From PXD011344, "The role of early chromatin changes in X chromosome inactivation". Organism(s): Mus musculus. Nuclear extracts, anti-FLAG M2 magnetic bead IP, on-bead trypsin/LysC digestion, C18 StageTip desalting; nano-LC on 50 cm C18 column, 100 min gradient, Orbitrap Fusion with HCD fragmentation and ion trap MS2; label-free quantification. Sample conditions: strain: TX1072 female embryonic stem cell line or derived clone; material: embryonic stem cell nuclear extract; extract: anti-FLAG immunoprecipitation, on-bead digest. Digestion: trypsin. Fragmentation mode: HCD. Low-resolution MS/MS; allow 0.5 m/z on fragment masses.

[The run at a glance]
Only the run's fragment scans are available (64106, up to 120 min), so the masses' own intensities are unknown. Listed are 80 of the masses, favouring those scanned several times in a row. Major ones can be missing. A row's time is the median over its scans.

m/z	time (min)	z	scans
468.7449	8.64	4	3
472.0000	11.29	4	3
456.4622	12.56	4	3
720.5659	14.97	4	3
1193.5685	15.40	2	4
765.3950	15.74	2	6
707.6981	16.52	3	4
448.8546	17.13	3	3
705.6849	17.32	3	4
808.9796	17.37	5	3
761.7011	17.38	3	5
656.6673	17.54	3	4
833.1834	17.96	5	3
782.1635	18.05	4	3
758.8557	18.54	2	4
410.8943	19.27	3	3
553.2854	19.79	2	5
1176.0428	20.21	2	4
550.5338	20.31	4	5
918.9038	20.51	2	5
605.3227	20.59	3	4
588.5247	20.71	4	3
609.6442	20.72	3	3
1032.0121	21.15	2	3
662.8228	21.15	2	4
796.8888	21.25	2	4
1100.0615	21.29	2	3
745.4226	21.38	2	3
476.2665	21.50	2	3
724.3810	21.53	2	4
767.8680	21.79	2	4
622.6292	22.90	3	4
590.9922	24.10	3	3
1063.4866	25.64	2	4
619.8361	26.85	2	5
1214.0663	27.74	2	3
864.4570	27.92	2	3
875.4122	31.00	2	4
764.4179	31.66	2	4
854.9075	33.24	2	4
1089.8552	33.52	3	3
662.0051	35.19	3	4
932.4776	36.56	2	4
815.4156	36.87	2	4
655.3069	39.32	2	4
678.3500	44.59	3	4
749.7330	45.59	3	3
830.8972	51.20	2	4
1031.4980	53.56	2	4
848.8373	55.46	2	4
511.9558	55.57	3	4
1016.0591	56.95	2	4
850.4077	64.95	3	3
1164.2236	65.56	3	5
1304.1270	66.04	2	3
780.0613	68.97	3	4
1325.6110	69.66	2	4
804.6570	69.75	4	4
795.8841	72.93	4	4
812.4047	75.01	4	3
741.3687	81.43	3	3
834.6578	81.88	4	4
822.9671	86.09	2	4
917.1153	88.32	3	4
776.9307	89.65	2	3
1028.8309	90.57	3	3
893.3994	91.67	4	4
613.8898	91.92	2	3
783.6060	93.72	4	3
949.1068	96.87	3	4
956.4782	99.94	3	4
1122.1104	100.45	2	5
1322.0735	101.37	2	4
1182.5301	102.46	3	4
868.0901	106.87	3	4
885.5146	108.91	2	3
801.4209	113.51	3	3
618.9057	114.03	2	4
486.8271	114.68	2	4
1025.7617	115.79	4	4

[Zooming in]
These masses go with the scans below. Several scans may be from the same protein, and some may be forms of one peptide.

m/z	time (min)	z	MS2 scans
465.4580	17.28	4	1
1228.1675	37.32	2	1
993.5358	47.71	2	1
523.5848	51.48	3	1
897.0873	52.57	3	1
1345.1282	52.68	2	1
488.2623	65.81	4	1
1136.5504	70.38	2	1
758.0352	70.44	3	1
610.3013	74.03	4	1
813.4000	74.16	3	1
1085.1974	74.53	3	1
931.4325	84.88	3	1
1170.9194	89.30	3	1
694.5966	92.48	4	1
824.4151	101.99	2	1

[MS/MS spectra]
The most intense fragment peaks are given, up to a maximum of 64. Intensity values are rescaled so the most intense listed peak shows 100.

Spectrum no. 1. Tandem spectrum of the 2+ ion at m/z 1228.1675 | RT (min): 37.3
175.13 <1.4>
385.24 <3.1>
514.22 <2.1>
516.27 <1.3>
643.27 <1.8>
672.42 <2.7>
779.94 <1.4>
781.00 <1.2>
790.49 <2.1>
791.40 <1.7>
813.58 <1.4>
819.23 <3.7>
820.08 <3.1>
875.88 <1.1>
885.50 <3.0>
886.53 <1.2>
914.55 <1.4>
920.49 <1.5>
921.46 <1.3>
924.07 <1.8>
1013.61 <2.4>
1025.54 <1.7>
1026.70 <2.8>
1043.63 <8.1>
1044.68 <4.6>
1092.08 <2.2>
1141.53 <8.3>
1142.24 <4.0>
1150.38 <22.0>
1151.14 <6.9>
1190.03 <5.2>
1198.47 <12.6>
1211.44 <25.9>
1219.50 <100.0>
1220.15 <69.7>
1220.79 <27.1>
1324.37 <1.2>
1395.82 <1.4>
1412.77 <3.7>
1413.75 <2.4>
ID: unidentified

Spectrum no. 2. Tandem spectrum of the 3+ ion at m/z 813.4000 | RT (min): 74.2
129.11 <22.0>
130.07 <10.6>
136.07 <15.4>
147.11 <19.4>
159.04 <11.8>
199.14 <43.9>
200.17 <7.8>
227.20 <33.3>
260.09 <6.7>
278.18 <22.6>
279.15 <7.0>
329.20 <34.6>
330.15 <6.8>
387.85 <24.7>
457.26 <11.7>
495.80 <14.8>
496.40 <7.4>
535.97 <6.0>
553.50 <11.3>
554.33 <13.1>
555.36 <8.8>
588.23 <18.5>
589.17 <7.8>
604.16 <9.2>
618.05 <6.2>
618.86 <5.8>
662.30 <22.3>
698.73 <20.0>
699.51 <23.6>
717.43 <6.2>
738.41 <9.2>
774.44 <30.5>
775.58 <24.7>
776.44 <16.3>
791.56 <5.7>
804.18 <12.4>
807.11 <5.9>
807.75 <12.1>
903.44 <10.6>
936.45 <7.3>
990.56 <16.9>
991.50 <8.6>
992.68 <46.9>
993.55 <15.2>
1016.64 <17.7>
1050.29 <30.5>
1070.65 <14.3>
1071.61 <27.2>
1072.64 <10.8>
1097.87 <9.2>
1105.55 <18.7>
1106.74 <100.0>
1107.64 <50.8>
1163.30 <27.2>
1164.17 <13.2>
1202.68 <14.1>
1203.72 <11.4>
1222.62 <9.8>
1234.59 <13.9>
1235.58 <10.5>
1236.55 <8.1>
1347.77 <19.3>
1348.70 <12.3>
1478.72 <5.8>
ID: ILIDIREYWMDSEGEMKPGR
Confidence in the match: high
Source protein: Activated RNA polymerase II transcriptional coactivator p15 (Sub1, P11031)
Matched peaks: 136.07 [imm(Y)], 159.04 [imm(W)], 199.14 [a2], 227.20 [b2], 329.20 [y3], 387.85 [y7^2+], 457.26 [y4], 495.80 [y9^2+], 553.50 [y10^2+], 588.23 [y5], 589.17 [y5 M+1], 662.30 [y16^3+], 717.43 [y6], 738.41 [y18^3+], 774.44 [y7], 807.75 [precursor-H2O^3+], 903.44 [y8], 990.56 [y9], 992.68 [y16^2+], 1016.64 [b8], 1050.29 [y17^2+], 1105.55 [y10], 1106.74 [y18^2+], 1163.30 [y19^2+], 1202.68 [b9], 1203.72 [b9 M+1]

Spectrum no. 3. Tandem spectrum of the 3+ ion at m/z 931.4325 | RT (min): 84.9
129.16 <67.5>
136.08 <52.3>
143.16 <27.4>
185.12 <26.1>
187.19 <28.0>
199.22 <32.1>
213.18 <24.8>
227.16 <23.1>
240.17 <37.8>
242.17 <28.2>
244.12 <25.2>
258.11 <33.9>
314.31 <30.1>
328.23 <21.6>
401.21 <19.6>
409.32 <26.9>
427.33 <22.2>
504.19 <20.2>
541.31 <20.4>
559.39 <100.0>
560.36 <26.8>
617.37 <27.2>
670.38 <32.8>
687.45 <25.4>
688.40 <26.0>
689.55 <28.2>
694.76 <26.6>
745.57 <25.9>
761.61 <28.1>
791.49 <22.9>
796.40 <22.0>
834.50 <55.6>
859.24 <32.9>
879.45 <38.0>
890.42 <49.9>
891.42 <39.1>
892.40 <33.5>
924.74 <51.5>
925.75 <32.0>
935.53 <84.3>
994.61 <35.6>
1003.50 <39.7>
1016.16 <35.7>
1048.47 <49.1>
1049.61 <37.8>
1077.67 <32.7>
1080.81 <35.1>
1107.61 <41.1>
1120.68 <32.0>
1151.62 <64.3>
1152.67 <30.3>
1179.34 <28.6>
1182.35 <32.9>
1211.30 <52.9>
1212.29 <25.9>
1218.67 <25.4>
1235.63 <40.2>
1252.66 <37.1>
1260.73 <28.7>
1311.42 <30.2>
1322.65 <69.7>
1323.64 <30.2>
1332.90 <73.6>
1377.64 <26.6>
ID: AGDMELKPFSGEDYTCITFQPDLSK
Confidence in the match: high
Source protein: DNA topoisomerase 2-alpha (Top2a, Q01320)
Matched peaks: 129.16 [b2 or y1-H2O], 136.08 [imm(Y)], 244.12 [b3], 504.19 [b5], 541.31 [y5-H2O], 559.39 [y5], 560.36 [y5 M+1], 617.37 [b6], 687.45 [y6], 689.55 [b13^2+], 834.50 [y7], 859.24 [y15^2+], 935.53 [y8], 1048.47 [y9], 1049.61 [y9 M+1], 1151.62 [y10], 1152.67 [y10 M+1], 1252.66 [y11], 1332.90 [y23^2+], 1377.64 [b13]

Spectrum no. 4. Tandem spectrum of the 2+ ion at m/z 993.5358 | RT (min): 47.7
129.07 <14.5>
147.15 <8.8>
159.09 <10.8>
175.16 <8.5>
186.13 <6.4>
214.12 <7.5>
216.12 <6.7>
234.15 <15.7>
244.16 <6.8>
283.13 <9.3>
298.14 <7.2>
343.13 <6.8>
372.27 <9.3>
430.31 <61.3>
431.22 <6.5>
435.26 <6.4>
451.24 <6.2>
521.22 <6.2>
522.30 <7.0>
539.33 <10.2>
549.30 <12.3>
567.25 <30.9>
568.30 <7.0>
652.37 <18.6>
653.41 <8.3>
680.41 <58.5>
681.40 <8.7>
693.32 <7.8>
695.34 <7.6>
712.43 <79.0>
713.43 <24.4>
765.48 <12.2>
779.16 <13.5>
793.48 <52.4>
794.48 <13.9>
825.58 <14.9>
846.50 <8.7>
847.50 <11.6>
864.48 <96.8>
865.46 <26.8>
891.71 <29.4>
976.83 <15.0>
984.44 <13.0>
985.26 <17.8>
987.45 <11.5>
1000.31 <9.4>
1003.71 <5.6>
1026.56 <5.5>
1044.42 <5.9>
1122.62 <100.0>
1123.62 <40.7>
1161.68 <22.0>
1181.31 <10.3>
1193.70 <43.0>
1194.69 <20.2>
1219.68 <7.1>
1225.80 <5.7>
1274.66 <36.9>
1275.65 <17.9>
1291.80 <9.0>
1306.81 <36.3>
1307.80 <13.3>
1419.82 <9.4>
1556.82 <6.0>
ID: NVESHLLAPAEIPGQPVSK
Confidence in the match: high
Source protein: Eukaryotic translation initiation factor 4E transporter (Eif4enif1, Q9EST3)
Matched peaks: 129.07 [y1-H2O], 147.15 [y1], 186.13 [a2], 214.12 [b2], 216.12 [y2-H2O], 234.15 [y2], 343.13 [b3], 430.31 [y4], 431.22 [y4 M+1], 539.33 [a5], 549.30 [b5-H2O], 567.25 [b5], 568.30 [b5 M+1], 652.37 [a6], 680.41 [b6], 681.40 [b6 M+1], 695.34 [y7-NH3], 712.43 [y7], 713.43 [y7 M+1], 765.48 [a7], 779.16 [y15^2+ or b15^2+], 793.48 [b7], 794.48 [b7 M+1], 825.58 [y8], 846.50 [b8-H2O], 847.50 [b8-NH3], 864.48 [b8], 865.46 [b8 M+1], 984.44 [precursor-H2O^2+], 1122.62 [y11], 1123.62 [y11 M+1], 1161.68 [b11], 1193.70 [y12], 1194.69 [y12 M+1], 1274.66 [b12], 1275.65 [b12 M+1], 1306.81 [y13], 1307.80 [y13 M+1], 1419.82 [y14]

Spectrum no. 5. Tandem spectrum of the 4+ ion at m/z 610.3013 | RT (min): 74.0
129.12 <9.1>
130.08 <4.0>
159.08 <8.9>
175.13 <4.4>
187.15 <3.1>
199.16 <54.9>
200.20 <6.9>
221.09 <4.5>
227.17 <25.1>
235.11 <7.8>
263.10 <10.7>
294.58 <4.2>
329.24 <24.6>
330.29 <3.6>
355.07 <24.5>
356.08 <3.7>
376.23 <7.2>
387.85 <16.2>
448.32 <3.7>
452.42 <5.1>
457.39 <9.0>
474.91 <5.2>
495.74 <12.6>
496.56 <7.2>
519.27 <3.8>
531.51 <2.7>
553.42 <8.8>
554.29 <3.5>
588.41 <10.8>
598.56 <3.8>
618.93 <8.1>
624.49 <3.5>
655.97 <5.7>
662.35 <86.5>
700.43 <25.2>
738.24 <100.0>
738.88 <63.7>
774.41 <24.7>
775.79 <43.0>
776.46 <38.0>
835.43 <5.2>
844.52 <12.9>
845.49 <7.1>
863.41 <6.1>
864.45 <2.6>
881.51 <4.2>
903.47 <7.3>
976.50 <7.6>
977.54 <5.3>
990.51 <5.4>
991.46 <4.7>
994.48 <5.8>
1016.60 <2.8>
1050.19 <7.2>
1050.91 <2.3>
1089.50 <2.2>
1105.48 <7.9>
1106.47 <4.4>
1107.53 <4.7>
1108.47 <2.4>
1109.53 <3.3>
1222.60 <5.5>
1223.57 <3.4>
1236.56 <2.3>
The same neutral mass as scan 2, in a different charge state and at about the same time. Recurring here: that scan's y8, y9, y9^2+, y10, y10^2+, y16^3+, y17^2+ and y18^3+.
ID: ILIDIREYWMDSEGEMKPGR
Confidence in the match: high
Source protein: Activated RNA polymerase II transcriptional coactivator p15 (Sub1, P11031)
Matched peaks: 159.08 [imm(W)], 175.13 [y1], 199.16 [a2], 227.17 [b2], 329.24 [y3], 387.85 [y7^2+], 452.42 [y8^2+], 457.39 [y4], 495.74 [y9^2+], 553.42 [y10^2+], 588.41 [y5], 618.93 [y11^2+], 662.35 [y16^3+], 700.43 [y17^3+ or y6-NH3], 738.24 [y18^3+], 774.41 [y7], 775.79 [y19^3+], 903.47 [y8], 990.51 [y9], 1016.60 [b8], 1050.19 [y17^2+], 1105.48 [y10], 1236.56 [y11]

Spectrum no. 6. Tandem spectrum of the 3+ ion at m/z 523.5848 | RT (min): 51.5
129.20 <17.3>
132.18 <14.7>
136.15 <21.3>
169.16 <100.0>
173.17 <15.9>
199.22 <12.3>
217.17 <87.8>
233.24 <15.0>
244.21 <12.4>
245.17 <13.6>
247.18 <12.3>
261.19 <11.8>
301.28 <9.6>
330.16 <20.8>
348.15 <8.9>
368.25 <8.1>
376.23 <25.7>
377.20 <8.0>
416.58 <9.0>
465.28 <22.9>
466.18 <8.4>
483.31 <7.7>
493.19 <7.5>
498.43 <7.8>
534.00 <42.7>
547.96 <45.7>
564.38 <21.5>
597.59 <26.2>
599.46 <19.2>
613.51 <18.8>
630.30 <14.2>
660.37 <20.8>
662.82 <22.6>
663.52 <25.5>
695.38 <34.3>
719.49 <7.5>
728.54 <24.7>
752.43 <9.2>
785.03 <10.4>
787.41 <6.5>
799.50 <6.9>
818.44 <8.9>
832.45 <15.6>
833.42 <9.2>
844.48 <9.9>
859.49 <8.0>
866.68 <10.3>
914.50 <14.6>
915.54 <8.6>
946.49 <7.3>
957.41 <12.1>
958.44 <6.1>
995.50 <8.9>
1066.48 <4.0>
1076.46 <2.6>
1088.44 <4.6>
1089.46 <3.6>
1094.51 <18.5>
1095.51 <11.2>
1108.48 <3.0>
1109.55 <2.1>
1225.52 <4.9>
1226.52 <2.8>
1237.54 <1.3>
ID: LMSELYHPDDHVL
Confidence in the match: high
Source protein: Translation initiation factor eIF2B subunit beta (Eif2b2, Q99LD9)
Matched peaks: 132.18 [y1], 136.15 [imm(Y)], 217.17 [a2], 245.17 [b2], 348.15 [y6^2+], 368.25 [y3], 416.58 [y7^2+], 465.28 [y4-H2O], 466.18 [y4-H2O M+1], 483.31 [y4], 498.43 [y8^2+], 662.82 [y11^2+], 695.38 [y6], 728.54 [y12^2+], 832.45 [y7], 833.42 [y7 M+1], 995.50 [y8], 1108.48 [y9], 1109.55 [y9 M+1], 1237.54 [y10]

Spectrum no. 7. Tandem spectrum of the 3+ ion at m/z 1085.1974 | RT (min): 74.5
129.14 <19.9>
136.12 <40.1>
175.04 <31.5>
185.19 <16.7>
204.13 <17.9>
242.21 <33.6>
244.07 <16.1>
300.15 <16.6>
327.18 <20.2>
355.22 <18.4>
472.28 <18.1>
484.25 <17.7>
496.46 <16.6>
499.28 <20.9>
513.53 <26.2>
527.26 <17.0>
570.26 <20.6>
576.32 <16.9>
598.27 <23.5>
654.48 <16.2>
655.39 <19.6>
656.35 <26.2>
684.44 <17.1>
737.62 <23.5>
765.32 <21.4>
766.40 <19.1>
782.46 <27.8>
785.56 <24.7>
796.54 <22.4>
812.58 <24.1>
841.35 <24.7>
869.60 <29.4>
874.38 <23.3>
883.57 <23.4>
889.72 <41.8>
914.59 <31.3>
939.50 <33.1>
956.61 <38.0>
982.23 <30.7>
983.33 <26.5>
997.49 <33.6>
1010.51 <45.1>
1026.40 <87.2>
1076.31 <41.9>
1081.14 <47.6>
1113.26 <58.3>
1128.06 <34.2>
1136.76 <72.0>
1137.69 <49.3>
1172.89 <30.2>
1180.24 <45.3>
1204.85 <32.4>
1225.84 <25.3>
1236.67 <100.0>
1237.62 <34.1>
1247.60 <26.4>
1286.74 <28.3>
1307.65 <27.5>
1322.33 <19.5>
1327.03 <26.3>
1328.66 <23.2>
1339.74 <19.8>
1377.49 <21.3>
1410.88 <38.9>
ID: LAGLEQAVLSPGQNSGNYFAPIPSEDHAENK
Confidence in the match: fairly high
Source protein: Eukaryotic translation initiation factor 4E transporter (Eif4enif1, Q9EST3)
Matched peaks: 129.14 [y1-H2O], 136.12 [imm(Y)], 185.19 [b2], 242.21 [b3], 355.22 [b4], 484.25 [b5], 570.26 [y10^2+], 598.27 [y5], 654.48 [y12^2+], 655.39 [a7], 782.46 [b8], 1026.40 [y9], 1136.76 [y21^2+ or b12], 1180.24 [y22^2+], 1236.67 [y11], 1237.62 [y11 M+1], 1307.65 [y12], 1328.66 [b26^2+]

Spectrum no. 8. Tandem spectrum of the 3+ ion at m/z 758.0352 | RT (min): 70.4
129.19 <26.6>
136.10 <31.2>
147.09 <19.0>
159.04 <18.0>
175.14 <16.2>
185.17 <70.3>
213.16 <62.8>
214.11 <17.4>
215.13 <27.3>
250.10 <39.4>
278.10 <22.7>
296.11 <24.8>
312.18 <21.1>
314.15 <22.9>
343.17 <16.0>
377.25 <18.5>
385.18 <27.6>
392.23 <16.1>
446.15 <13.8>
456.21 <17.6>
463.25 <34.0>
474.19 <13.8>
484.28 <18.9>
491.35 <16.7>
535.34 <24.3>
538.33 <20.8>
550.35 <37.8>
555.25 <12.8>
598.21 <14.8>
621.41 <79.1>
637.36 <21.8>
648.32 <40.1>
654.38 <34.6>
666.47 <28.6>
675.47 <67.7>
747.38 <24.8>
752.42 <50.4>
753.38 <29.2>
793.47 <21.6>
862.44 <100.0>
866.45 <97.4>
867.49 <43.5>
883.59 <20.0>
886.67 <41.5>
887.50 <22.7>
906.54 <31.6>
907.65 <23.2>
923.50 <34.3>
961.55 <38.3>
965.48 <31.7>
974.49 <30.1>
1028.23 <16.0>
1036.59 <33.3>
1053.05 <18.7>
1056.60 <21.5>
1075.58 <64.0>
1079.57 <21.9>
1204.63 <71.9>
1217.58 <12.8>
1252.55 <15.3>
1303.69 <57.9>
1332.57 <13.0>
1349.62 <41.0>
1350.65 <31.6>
ID: NYGGVYVGLPSEAVNMASSQTK
Confidence in the match: high
Source protein: Overexpressed in colon carcinoma 1 protein homolog (P0C913)
Matched peaks: 129.19 [y1-H2O], 136.10 [imm(Y)], 147.09 [y1], 250.10 [a2], 278.10 [b2], 392.23 [b4], 463.25 [y4], 491.35 [b5], 550.35 [y5], 621.41 [y6], 637.36 [b6-NH3], 654.38 [b6 or b13^2+], 666.47 [y13-H2O^2+], 675.47 [y13^2+], 752.42 [y7], 793.47 [b8-NH3], 866.45 [y8], 867.49 [y8 M+1], 923.50 [b9], 965.48 [y9], 1036.59 [y10], 1079.57 [y21^2+], 1252.55 [y12], 1349.62 [y13], 1350.65 [y13 M+1]

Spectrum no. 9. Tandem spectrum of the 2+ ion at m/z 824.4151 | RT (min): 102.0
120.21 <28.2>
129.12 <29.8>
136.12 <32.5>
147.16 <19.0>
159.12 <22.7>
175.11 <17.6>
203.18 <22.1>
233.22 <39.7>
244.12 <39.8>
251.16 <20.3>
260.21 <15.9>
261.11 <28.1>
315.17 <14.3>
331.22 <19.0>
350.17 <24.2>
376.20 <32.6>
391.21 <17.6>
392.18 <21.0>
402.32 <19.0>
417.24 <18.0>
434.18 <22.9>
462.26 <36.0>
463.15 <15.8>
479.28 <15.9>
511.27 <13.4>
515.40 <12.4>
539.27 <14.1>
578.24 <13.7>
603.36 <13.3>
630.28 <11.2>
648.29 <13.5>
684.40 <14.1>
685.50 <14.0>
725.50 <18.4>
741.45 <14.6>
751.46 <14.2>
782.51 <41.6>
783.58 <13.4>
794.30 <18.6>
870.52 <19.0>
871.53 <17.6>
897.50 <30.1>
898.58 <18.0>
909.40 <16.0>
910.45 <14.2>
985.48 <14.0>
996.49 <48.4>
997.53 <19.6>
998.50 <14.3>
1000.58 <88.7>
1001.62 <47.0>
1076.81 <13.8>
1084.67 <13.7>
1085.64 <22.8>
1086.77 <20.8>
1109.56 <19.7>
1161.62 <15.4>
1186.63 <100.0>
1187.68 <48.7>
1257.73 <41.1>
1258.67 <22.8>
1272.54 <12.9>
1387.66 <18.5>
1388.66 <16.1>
ID: GGEFAWCDGPLLAALK
Confidence in the match: high
Source protein: Midasin (Mdn1, A2ANY6)
Matched peaks: 120.21 [imm(F)], 129.12 [y1-H2O], 147.16 [y1], 159.12 [imm(W)], 244.12 [b3], 260.21 [y2], 331.22 [y3], 391.21 [b4], 402.32 [y4], 434.18 [a5], 462.26 [b5], 515.40 [y5], 630.28 [b6-H2O], 648.29 [b6], 725.50 [y7], 751.46 [b7], 782.51 [y8], 783.58 [y8 M+1], 897.50 [y9], 898.58 [y9 M+1], 1000.58 [y10], 1001.62 [y10 M+1], 1186.63 [y11], 1187.68 [y11 M+1], 1257.73 [y12], 1258.67 [y12 M+1]

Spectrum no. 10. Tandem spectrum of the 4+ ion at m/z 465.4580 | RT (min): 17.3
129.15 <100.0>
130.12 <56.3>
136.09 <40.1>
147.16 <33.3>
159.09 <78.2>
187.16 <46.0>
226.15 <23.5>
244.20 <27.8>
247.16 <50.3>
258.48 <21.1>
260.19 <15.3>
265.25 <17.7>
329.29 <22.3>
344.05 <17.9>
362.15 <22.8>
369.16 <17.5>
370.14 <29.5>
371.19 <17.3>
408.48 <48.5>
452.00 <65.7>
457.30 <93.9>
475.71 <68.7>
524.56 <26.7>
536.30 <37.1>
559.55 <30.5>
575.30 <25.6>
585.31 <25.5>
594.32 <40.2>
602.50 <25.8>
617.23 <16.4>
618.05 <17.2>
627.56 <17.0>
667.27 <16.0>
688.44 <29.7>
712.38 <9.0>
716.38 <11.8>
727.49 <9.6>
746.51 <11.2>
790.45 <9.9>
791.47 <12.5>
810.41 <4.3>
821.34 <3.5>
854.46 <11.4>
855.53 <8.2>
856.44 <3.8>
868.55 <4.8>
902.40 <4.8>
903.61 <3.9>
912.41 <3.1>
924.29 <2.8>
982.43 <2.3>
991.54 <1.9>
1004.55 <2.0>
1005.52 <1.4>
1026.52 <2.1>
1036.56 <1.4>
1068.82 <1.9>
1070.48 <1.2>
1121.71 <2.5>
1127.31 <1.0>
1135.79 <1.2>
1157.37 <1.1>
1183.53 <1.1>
ID: EYWM(ox)DSEGEMKPGRK
Confidence in the match: high
Source protein: Activated RNA polymerase II transcriptional coactivator p15 (Sub1, P11031)
Matched peaks: 129.15 [y1-H2O], 136.09 [imm(Y)], 147.16 [y1], 159.09 [imm(W)], 265.25 [a2], 452.00 [y8^2+], 457.30 [y4], 559.55 [y10^2+], 585.31 [y5], 617.23 [y11^2+], 716.38 [y6], 810.41 [b6-H2O], 902.40 [y8]

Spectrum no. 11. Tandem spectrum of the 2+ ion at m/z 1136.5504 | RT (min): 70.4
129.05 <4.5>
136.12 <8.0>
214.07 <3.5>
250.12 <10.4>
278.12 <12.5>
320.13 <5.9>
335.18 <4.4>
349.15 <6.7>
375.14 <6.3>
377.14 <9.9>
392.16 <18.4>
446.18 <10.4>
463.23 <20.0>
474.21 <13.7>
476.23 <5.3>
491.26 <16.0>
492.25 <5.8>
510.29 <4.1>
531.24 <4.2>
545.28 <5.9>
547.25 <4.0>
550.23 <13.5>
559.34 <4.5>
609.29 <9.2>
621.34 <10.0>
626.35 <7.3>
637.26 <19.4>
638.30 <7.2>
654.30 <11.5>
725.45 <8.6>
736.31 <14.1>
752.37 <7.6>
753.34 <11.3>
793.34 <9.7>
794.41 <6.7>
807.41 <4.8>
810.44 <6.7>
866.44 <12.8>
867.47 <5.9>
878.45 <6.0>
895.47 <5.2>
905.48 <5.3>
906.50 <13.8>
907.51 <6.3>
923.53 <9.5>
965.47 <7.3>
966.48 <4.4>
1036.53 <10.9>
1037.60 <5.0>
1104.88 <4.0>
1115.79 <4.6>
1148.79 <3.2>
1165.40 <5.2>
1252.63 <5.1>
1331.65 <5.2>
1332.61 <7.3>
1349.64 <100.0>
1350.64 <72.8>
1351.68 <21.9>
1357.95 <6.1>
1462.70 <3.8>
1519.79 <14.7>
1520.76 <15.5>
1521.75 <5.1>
Same neutral mass as scan 8, in a different charge state and at about the same time. Recurring here: that scan's y5, y6, y7, y8, y9, y10, y12 and y13.
ID: NYGGVYVGLPSEAVNMASSQTK
Confidence in the match: high
Source protein: Overexpressed in colon carcinoma 1 protein homolog (P0C913)
Matched peaks: 129.05 [y1-H2O], 136.12 [imm(Y)], 250.12 [a2], 278.12 [b2], 335.18 [b3], 375.14 [b4-NH3], 392.16 [b4], 446.18 [y4-NH3], 463.23 [y4], 474.21 [b5-NH3], 491.26 [b5], 492.25 [b5 M+1], 550.23 [y5], 621.34 [y6], 626.35 [a6], 637.26 [b6-NH3], 638.30 [b6-NH3 M+1], 654.30 [b6], 725.45 [a7], 736.31 [b7-NH3], 752.37 [y7], 753.34 [b7], 793.34 [b8-NH3], 810.44 [b8], 866.44 [y8], 867.47 [y8 M+1], 895.47 [a9], 905.48 [b9-H2O], 906.50 [b9-NH3], 907.51 [b9-NH3 M+1], 923.53 [b9], 965.47 [y9], 966.48 [y9 M+1], 1036.53 [y10], 1037.60 [y10 M+1], 1252.63 [y12], 1331.65 [y13-H2O], 1332.61 [y13-NH3], 1349.64 [y13], 1350.64 [y13 M+1], 1462.70 [y14], 1519.79 [y15], 1520.76 [b15], 1521.75 [b15 M+1]

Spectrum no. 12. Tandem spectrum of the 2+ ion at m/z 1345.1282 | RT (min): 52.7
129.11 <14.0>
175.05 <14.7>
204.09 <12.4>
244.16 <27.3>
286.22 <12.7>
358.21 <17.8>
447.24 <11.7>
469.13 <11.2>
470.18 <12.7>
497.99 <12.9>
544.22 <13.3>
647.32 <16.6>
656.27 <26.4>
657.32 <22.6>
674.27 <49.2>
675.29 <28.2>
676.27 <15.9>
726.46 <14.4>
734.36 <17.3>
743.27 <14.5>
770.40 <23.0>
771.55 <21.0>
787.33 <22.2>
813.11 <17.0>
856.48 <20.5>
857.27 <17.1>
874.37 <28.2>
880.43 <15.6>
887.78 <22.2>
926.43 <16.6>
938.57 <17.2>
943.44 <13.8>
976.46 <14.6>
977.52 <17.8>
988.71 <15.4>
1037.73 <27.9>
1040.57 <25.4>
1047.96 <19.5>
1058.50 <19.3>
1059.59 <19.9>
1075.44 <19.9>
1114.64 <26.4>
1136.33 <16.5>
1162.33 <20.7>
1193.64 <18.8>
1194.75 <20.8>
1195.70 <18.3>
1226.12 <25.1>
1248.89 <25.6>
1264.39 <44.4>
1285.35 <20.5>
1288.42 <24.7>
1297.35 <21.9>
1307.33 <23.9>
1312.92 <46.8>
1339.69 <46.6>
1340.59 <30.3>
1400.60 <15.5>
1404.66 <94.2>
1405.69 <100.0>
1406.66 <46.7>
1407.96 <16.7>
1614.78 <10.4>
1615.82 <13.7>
ID: TSEENLLSSNPIPNTDQDSSTTNPK
Confidence in the match: high
Source protein: Eukaryotic translation initiation factor 4E transporter (Eif4enif1, Q9EST3)
Matched peaks: 129.11 [y1-H2O], 244.16 [y2], 358.21 [y3], 447.24 [b4], 544.22 [b5-NH3], 647.32 [y6], 656.27 [b6-H2O], 674.27 [b6], 675.29 [b6 M+1], 734.36 [y7], 770.40 [b7-NH3], 787.33 [b7], 874.37 [b8], 943.44 [b9-H2O], 977.52 [y9], 1058.50 [b10-NH3], 1075.44 [b10], 1193.64 [y11], 1404.66 [y13], 1405.69 [y13 M+1], 1614.78 [y15]

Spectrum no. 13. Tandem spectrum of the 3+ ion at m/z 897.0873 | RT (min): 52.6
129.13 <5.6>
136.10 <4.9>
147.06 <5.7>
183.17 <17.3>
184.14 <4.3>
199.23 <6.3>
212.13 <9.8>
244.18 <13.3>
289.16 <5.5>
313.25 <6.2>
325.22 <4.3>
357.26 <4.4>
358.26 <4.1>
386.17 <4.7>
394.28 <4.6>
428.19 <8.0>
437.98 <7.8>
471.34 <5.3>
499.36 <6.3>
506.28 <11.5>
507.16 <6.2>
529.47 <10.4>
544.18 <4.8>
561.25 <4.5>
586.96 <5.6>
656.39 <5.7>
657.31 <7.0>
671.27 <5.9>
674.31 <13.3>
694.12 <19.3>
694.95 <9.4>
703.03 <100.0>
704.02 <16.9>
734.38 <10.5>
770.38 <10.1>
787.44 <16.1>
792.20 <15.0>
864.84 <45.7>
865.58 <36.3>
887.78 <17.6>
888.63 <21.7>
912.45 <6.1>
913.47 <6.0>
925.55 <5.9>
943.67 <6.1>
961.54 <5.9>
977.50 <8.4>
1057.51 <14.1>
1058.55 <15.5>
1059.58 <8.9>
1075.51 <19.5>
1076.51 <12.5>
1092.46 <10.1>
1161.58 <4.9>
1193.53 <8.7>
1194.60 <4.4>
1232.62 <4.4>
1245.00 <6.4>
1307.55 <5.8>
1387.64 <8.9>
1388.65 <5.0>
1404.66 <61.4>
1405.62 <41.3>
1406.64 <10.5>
The same neutral mass as scan 12, at another charge and at about the same time. Recurring here: that scan's b6, b7, b10, y2, y7, y9, y11 and y13.
ID: TSEENLLSSNPIPNTDQDSSTTNPK
Confidence in the match: high
Source protein: Eukaryotic translation initiation factor 4E transporter (Eif4enif1, Q9EST3)
Matched peaks: 129.13 [y1-H2O], 147.06 [y1], 244.18 [y2], 544.18 [b5-NH3], 561.25 [b5], 656.39 [b6-H2O], 657.31 [b6-NH3], 674.31 [b6], 703.03 [y13^2+], 734.38 [y7], 770.38 [b7-NH3], 787.44 [b7], 864.84 [y16^2+], 961.54 [b9], 977.50 [y9], 1057.51 [b10-H2O], 1058.55 [b10-NH3], 1059.58 [b10-NH3 M+1], 1075.51 [b10], 1076.51 [b10 M+1], 1092.46 [y10], 1193.53 [y11], 1194.60 [y11 M+1], 1307.55 [y12], 1387.64 [y13-NH3], 1388.65 [y13-NH3 M+1], 1404.66 [y13], 1405.62 [y13 M+1]

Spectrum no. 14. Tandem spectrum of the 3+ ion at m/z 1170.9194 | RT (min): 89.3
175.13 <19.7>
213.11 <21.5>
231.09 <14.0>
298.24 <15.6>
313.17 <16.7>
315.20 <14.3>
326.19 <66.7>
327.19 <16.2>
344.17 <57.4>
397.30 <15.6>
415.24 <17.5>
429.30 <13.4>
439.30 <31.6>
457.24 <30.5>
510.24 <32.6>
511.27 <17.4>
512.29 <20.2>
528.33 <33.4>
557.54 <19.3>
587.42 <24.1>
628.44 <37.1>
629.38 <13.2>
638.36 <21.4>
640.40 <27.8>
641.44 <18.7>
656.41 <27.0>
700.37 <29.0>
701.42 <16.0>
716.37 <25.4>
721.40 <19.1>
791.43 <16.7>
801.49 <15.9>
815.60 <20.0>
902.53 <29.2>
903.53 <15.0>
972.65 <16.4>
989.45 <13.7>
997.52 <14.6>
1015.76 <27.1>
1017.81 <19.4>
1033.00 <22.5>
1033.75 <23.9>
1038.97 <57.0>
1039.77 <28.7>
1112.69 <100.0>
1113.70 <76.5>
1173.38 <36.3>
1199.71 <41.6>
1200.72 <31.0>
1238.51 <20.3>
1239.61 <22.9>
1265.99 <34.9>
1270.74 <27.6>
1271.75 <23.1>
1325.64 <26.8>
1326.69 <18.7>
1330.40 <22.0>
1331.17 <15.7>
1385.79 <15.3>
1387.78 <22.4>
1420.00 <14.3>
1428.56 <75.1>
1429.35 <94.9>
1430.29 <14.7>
ID: ETLLAQPVEWKPSGTEQCQDASPLSVEGELLR
Confidence in the match: high
Source protein: Midasin (Mdn1, A2ANY6)
Matched peaks: 175.13 [y1], 213.11 [b2-H2O], 231.09 [b2], 326.19 [b3-H2O], 344.17 [b3], 429.30 [a4], 439.30 [b4-H2O], 457.24 [b4], 510.24 [b5-H2O], 512.29 [y4-H2O], 528.33 [b5], 587.42 [y5], 628.44 [a6], 638.36 [b6-H2O], 656.41 [b6], 716.37 [y6], 815.60 [y7], 902.53 [y8], 903.53 [y8 M+1], 997.52 [y9-H2O], 1015.76 [y9], 1112.69 [y10], 1113.70 [y10 M+1], 1199.71 [y11], 1200.72 [y11 M+1], 1239.61 [b23-H2O^2+], 1265.99 [y23^2+], 1270.74 [y12], 1271.75 [y12 M+1], 1330.40 [y24^2+], 1385.79 [y13], 1428.56 [y26^2+]

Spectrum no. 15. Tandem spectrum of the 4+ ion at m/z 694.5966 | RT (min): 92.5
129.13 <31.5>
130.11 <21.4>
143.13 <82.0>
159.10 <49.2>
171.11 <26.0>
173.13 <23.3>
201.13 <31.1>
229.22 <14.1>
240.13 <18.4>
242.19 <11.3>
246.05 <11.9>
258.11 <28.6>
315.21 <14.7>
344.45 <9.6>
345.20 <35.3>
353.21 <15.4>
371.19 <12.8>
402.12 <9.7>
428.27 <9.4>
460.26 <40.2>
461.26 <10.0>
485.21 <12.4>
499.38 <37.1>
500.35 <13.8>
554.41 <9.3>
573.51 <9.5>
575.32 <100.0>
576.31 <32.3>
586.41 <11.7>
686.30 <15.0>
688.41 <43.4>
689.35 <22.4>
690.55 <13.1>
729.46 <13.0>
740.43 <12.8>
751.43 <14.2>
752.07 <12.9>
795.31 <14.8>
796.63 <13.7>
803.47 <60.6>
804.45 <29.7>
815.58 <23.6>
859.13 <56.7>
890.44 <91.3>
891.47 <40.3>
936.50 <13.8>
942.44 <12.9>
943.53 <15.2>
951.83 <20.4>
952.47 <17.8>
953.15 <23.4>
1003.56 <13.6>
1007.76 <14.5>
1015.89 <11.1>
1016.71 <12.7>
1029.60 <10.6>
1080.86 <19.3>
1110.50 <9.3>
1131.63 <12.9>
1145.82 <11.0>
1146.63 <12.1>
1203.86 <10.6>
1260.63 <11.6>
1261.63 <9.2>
ID: GISLNMEQWSQLKEQISDIDDAVR
Confidence in the match: high
Source protein: Activated RNA polymerase II transcriptional coactivator p15 (Sub1, P11031)
Matched peaks: 143.13 [a2], 159.10 [imm(W)], 171.11 [b2], 173.13 [y3^2+], 240.13 [b3-H2O], 258.11 [b3], 345.20 [y3], 353.21 [b4-H2O], 371.19 [b4], 460.26 [y4], 461.26 [y4 M+1], 485.21 [b5], 575.32 [y5], 576.31 [y5 M+1], 688.41 [y6], 689.35 [y6 M+1], 751.43 [y13^2+], 803.47 [y7], 804.45 [y7 M+1], 815.58 [y14^2+], 859.13 [y15^2+], 890.44 [y8], 891.47 [y8 M+1], 952.47 [y16^2+], 1003.56 [y9], 1015.89 [y17^2+], 1080.86 [y18^2+], 1131.63 [y10], 1260.63 [y11], 1261.63 [y11 M+1]

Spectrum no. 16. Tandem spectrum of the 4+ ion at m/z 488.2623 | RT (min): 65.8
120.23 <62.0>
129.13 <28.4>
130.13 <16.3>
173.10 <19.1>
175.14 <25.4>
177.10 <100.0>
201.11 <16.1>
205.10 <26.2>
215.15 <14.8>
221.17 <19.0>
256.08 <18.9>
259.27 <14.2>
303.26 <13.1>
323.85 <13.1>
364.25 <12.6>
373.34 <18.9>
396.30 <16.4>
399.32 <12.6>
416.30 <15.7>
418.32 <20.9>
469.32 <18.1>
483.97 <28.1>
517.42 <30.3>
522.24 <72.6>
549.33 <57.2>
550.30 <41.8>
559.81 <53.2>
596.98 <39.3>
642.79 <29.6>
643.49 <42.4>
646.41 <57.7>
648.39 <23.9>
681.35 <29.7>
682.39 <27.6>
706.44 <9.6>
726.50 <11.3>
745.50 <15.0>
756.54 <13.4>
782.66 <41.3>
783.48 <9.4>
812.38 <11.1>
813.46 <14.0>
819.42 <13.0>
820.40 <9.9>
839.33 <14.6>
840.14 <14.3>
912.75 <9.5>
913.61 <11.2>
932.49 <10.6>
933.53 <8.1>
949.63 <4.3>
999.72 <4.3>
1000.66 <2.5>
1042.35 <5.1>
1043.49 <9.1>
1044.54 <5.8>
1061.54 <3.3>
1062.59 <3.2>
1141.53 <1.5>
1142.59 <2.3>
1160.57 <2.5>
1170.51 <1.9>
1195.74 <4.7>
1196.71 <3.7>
ID: GSELSERIEGFVETLKR
Confidence in the match: high
Source protein: Translation initiation factor eIF2B subunit beta (Eif2b2, Q99LD9)
Matched peaks: 120.23 [imm(F)], 175.14 [y1], 256.08 [b3-H2O], 259.27 [y4^2+], 303.26 [y2], 323.85 [y5^2+], 373.34 [y6^2+], 399.32 [y3-NH3], 416.30 [y3], 483.97 [precursor-H2O^4+], 517.42 [y4], 522.24 [y13^3+], 559.81 [y14^3+], 646.41 [y5], 745.50 [y6], 782.66 [y13^2+], 839.33 [y14^2+], 932.49 [y8-NH3], 933.53 [y8-NH3 M+1], 949.63 [y8], 1061.54 [y9-NH3]

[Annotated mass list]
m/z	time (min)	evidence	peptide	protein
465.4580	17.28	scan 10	EYWM(ox)DSEGEMKPGRK	Sub1
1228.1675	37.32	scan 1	unknown	-
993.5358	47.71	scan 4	NVESHLLAPAEIPGQPVSK	Eif4enif1
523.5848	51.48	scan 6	LMSELYHPDDHVL	Eif2b2
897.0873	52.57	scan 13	TSEENLLSSNPIPNTDQDSSTTNPK	Eif4enif1
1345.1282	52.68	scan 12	TSEENLLSSNPIPNTDQDSSTTNPK	Eif4enif1
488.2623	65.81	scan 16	GSELSERIEGFVETLKR	Eif2b2
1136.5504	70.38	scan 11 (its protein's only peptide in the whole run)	NYGGVYVGLPSEAVNMASSQTK	Overexpressed in colon carcinoma 1 protein homolog (P0C913) (rests on one peptide)
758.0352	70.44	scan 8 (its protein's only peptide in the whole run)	NYGGVYVGLPSEAVNMASSQTK	Overexpressed in colon carcinoma 1 protein homolog (P0C913) (rests on one peptide)
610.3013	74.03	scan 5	ILIDIREYWMDSEGEMKPGR	Sub1
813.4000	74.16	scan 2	ILIDIREYWMDSEGEMKPGR	Sub1
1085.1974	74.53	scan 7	LAGLEQAVLSPGQNSGNYFAPIPSEDHAENK	Eif4enif1
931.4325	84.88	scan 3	AGDMELKPFSGEDYTCITFQPDLSK	Top2a
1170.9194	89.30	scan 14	ETLLAQPVEWKPSGTEQCQDASPLSVEGELLR	Mdn1
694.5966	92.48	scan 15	GISLNMEQWSQLKEQISDIDDAVR	Sub1
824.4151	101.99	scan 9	GGEFAWCDGPLLAALK	Mdn1

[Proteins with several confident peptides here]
- Scans 2, 5, 10 and 15: 3 peptides of Activated RNA polymerase II transcriptional coactivator p15 (Sub1, P11031). These scans cover residues 81-125 of its 127 residues.
- Scans 4, 7, 12 and 13: 3 peptides of Eukaryotic translation initiation factor 4E transporter (Eif4enif1, Q9EST3). These scans cover residues 364-394, 505-523 and 732-756 of its 983 residues.
- Scans 6 and 16: 2 peptides of Translation initiation factor eIF2B subunit beta (Eif2b2, Q99LD9). These scans cover residues 8-24 and 339-351 of its 351 residues.
- Scans 9 and 14: 2 peptides of Midasin (Mdn1, A2ANY6). These scans cover residues 1795-1810 and 4015-4046 of its 5589 residues.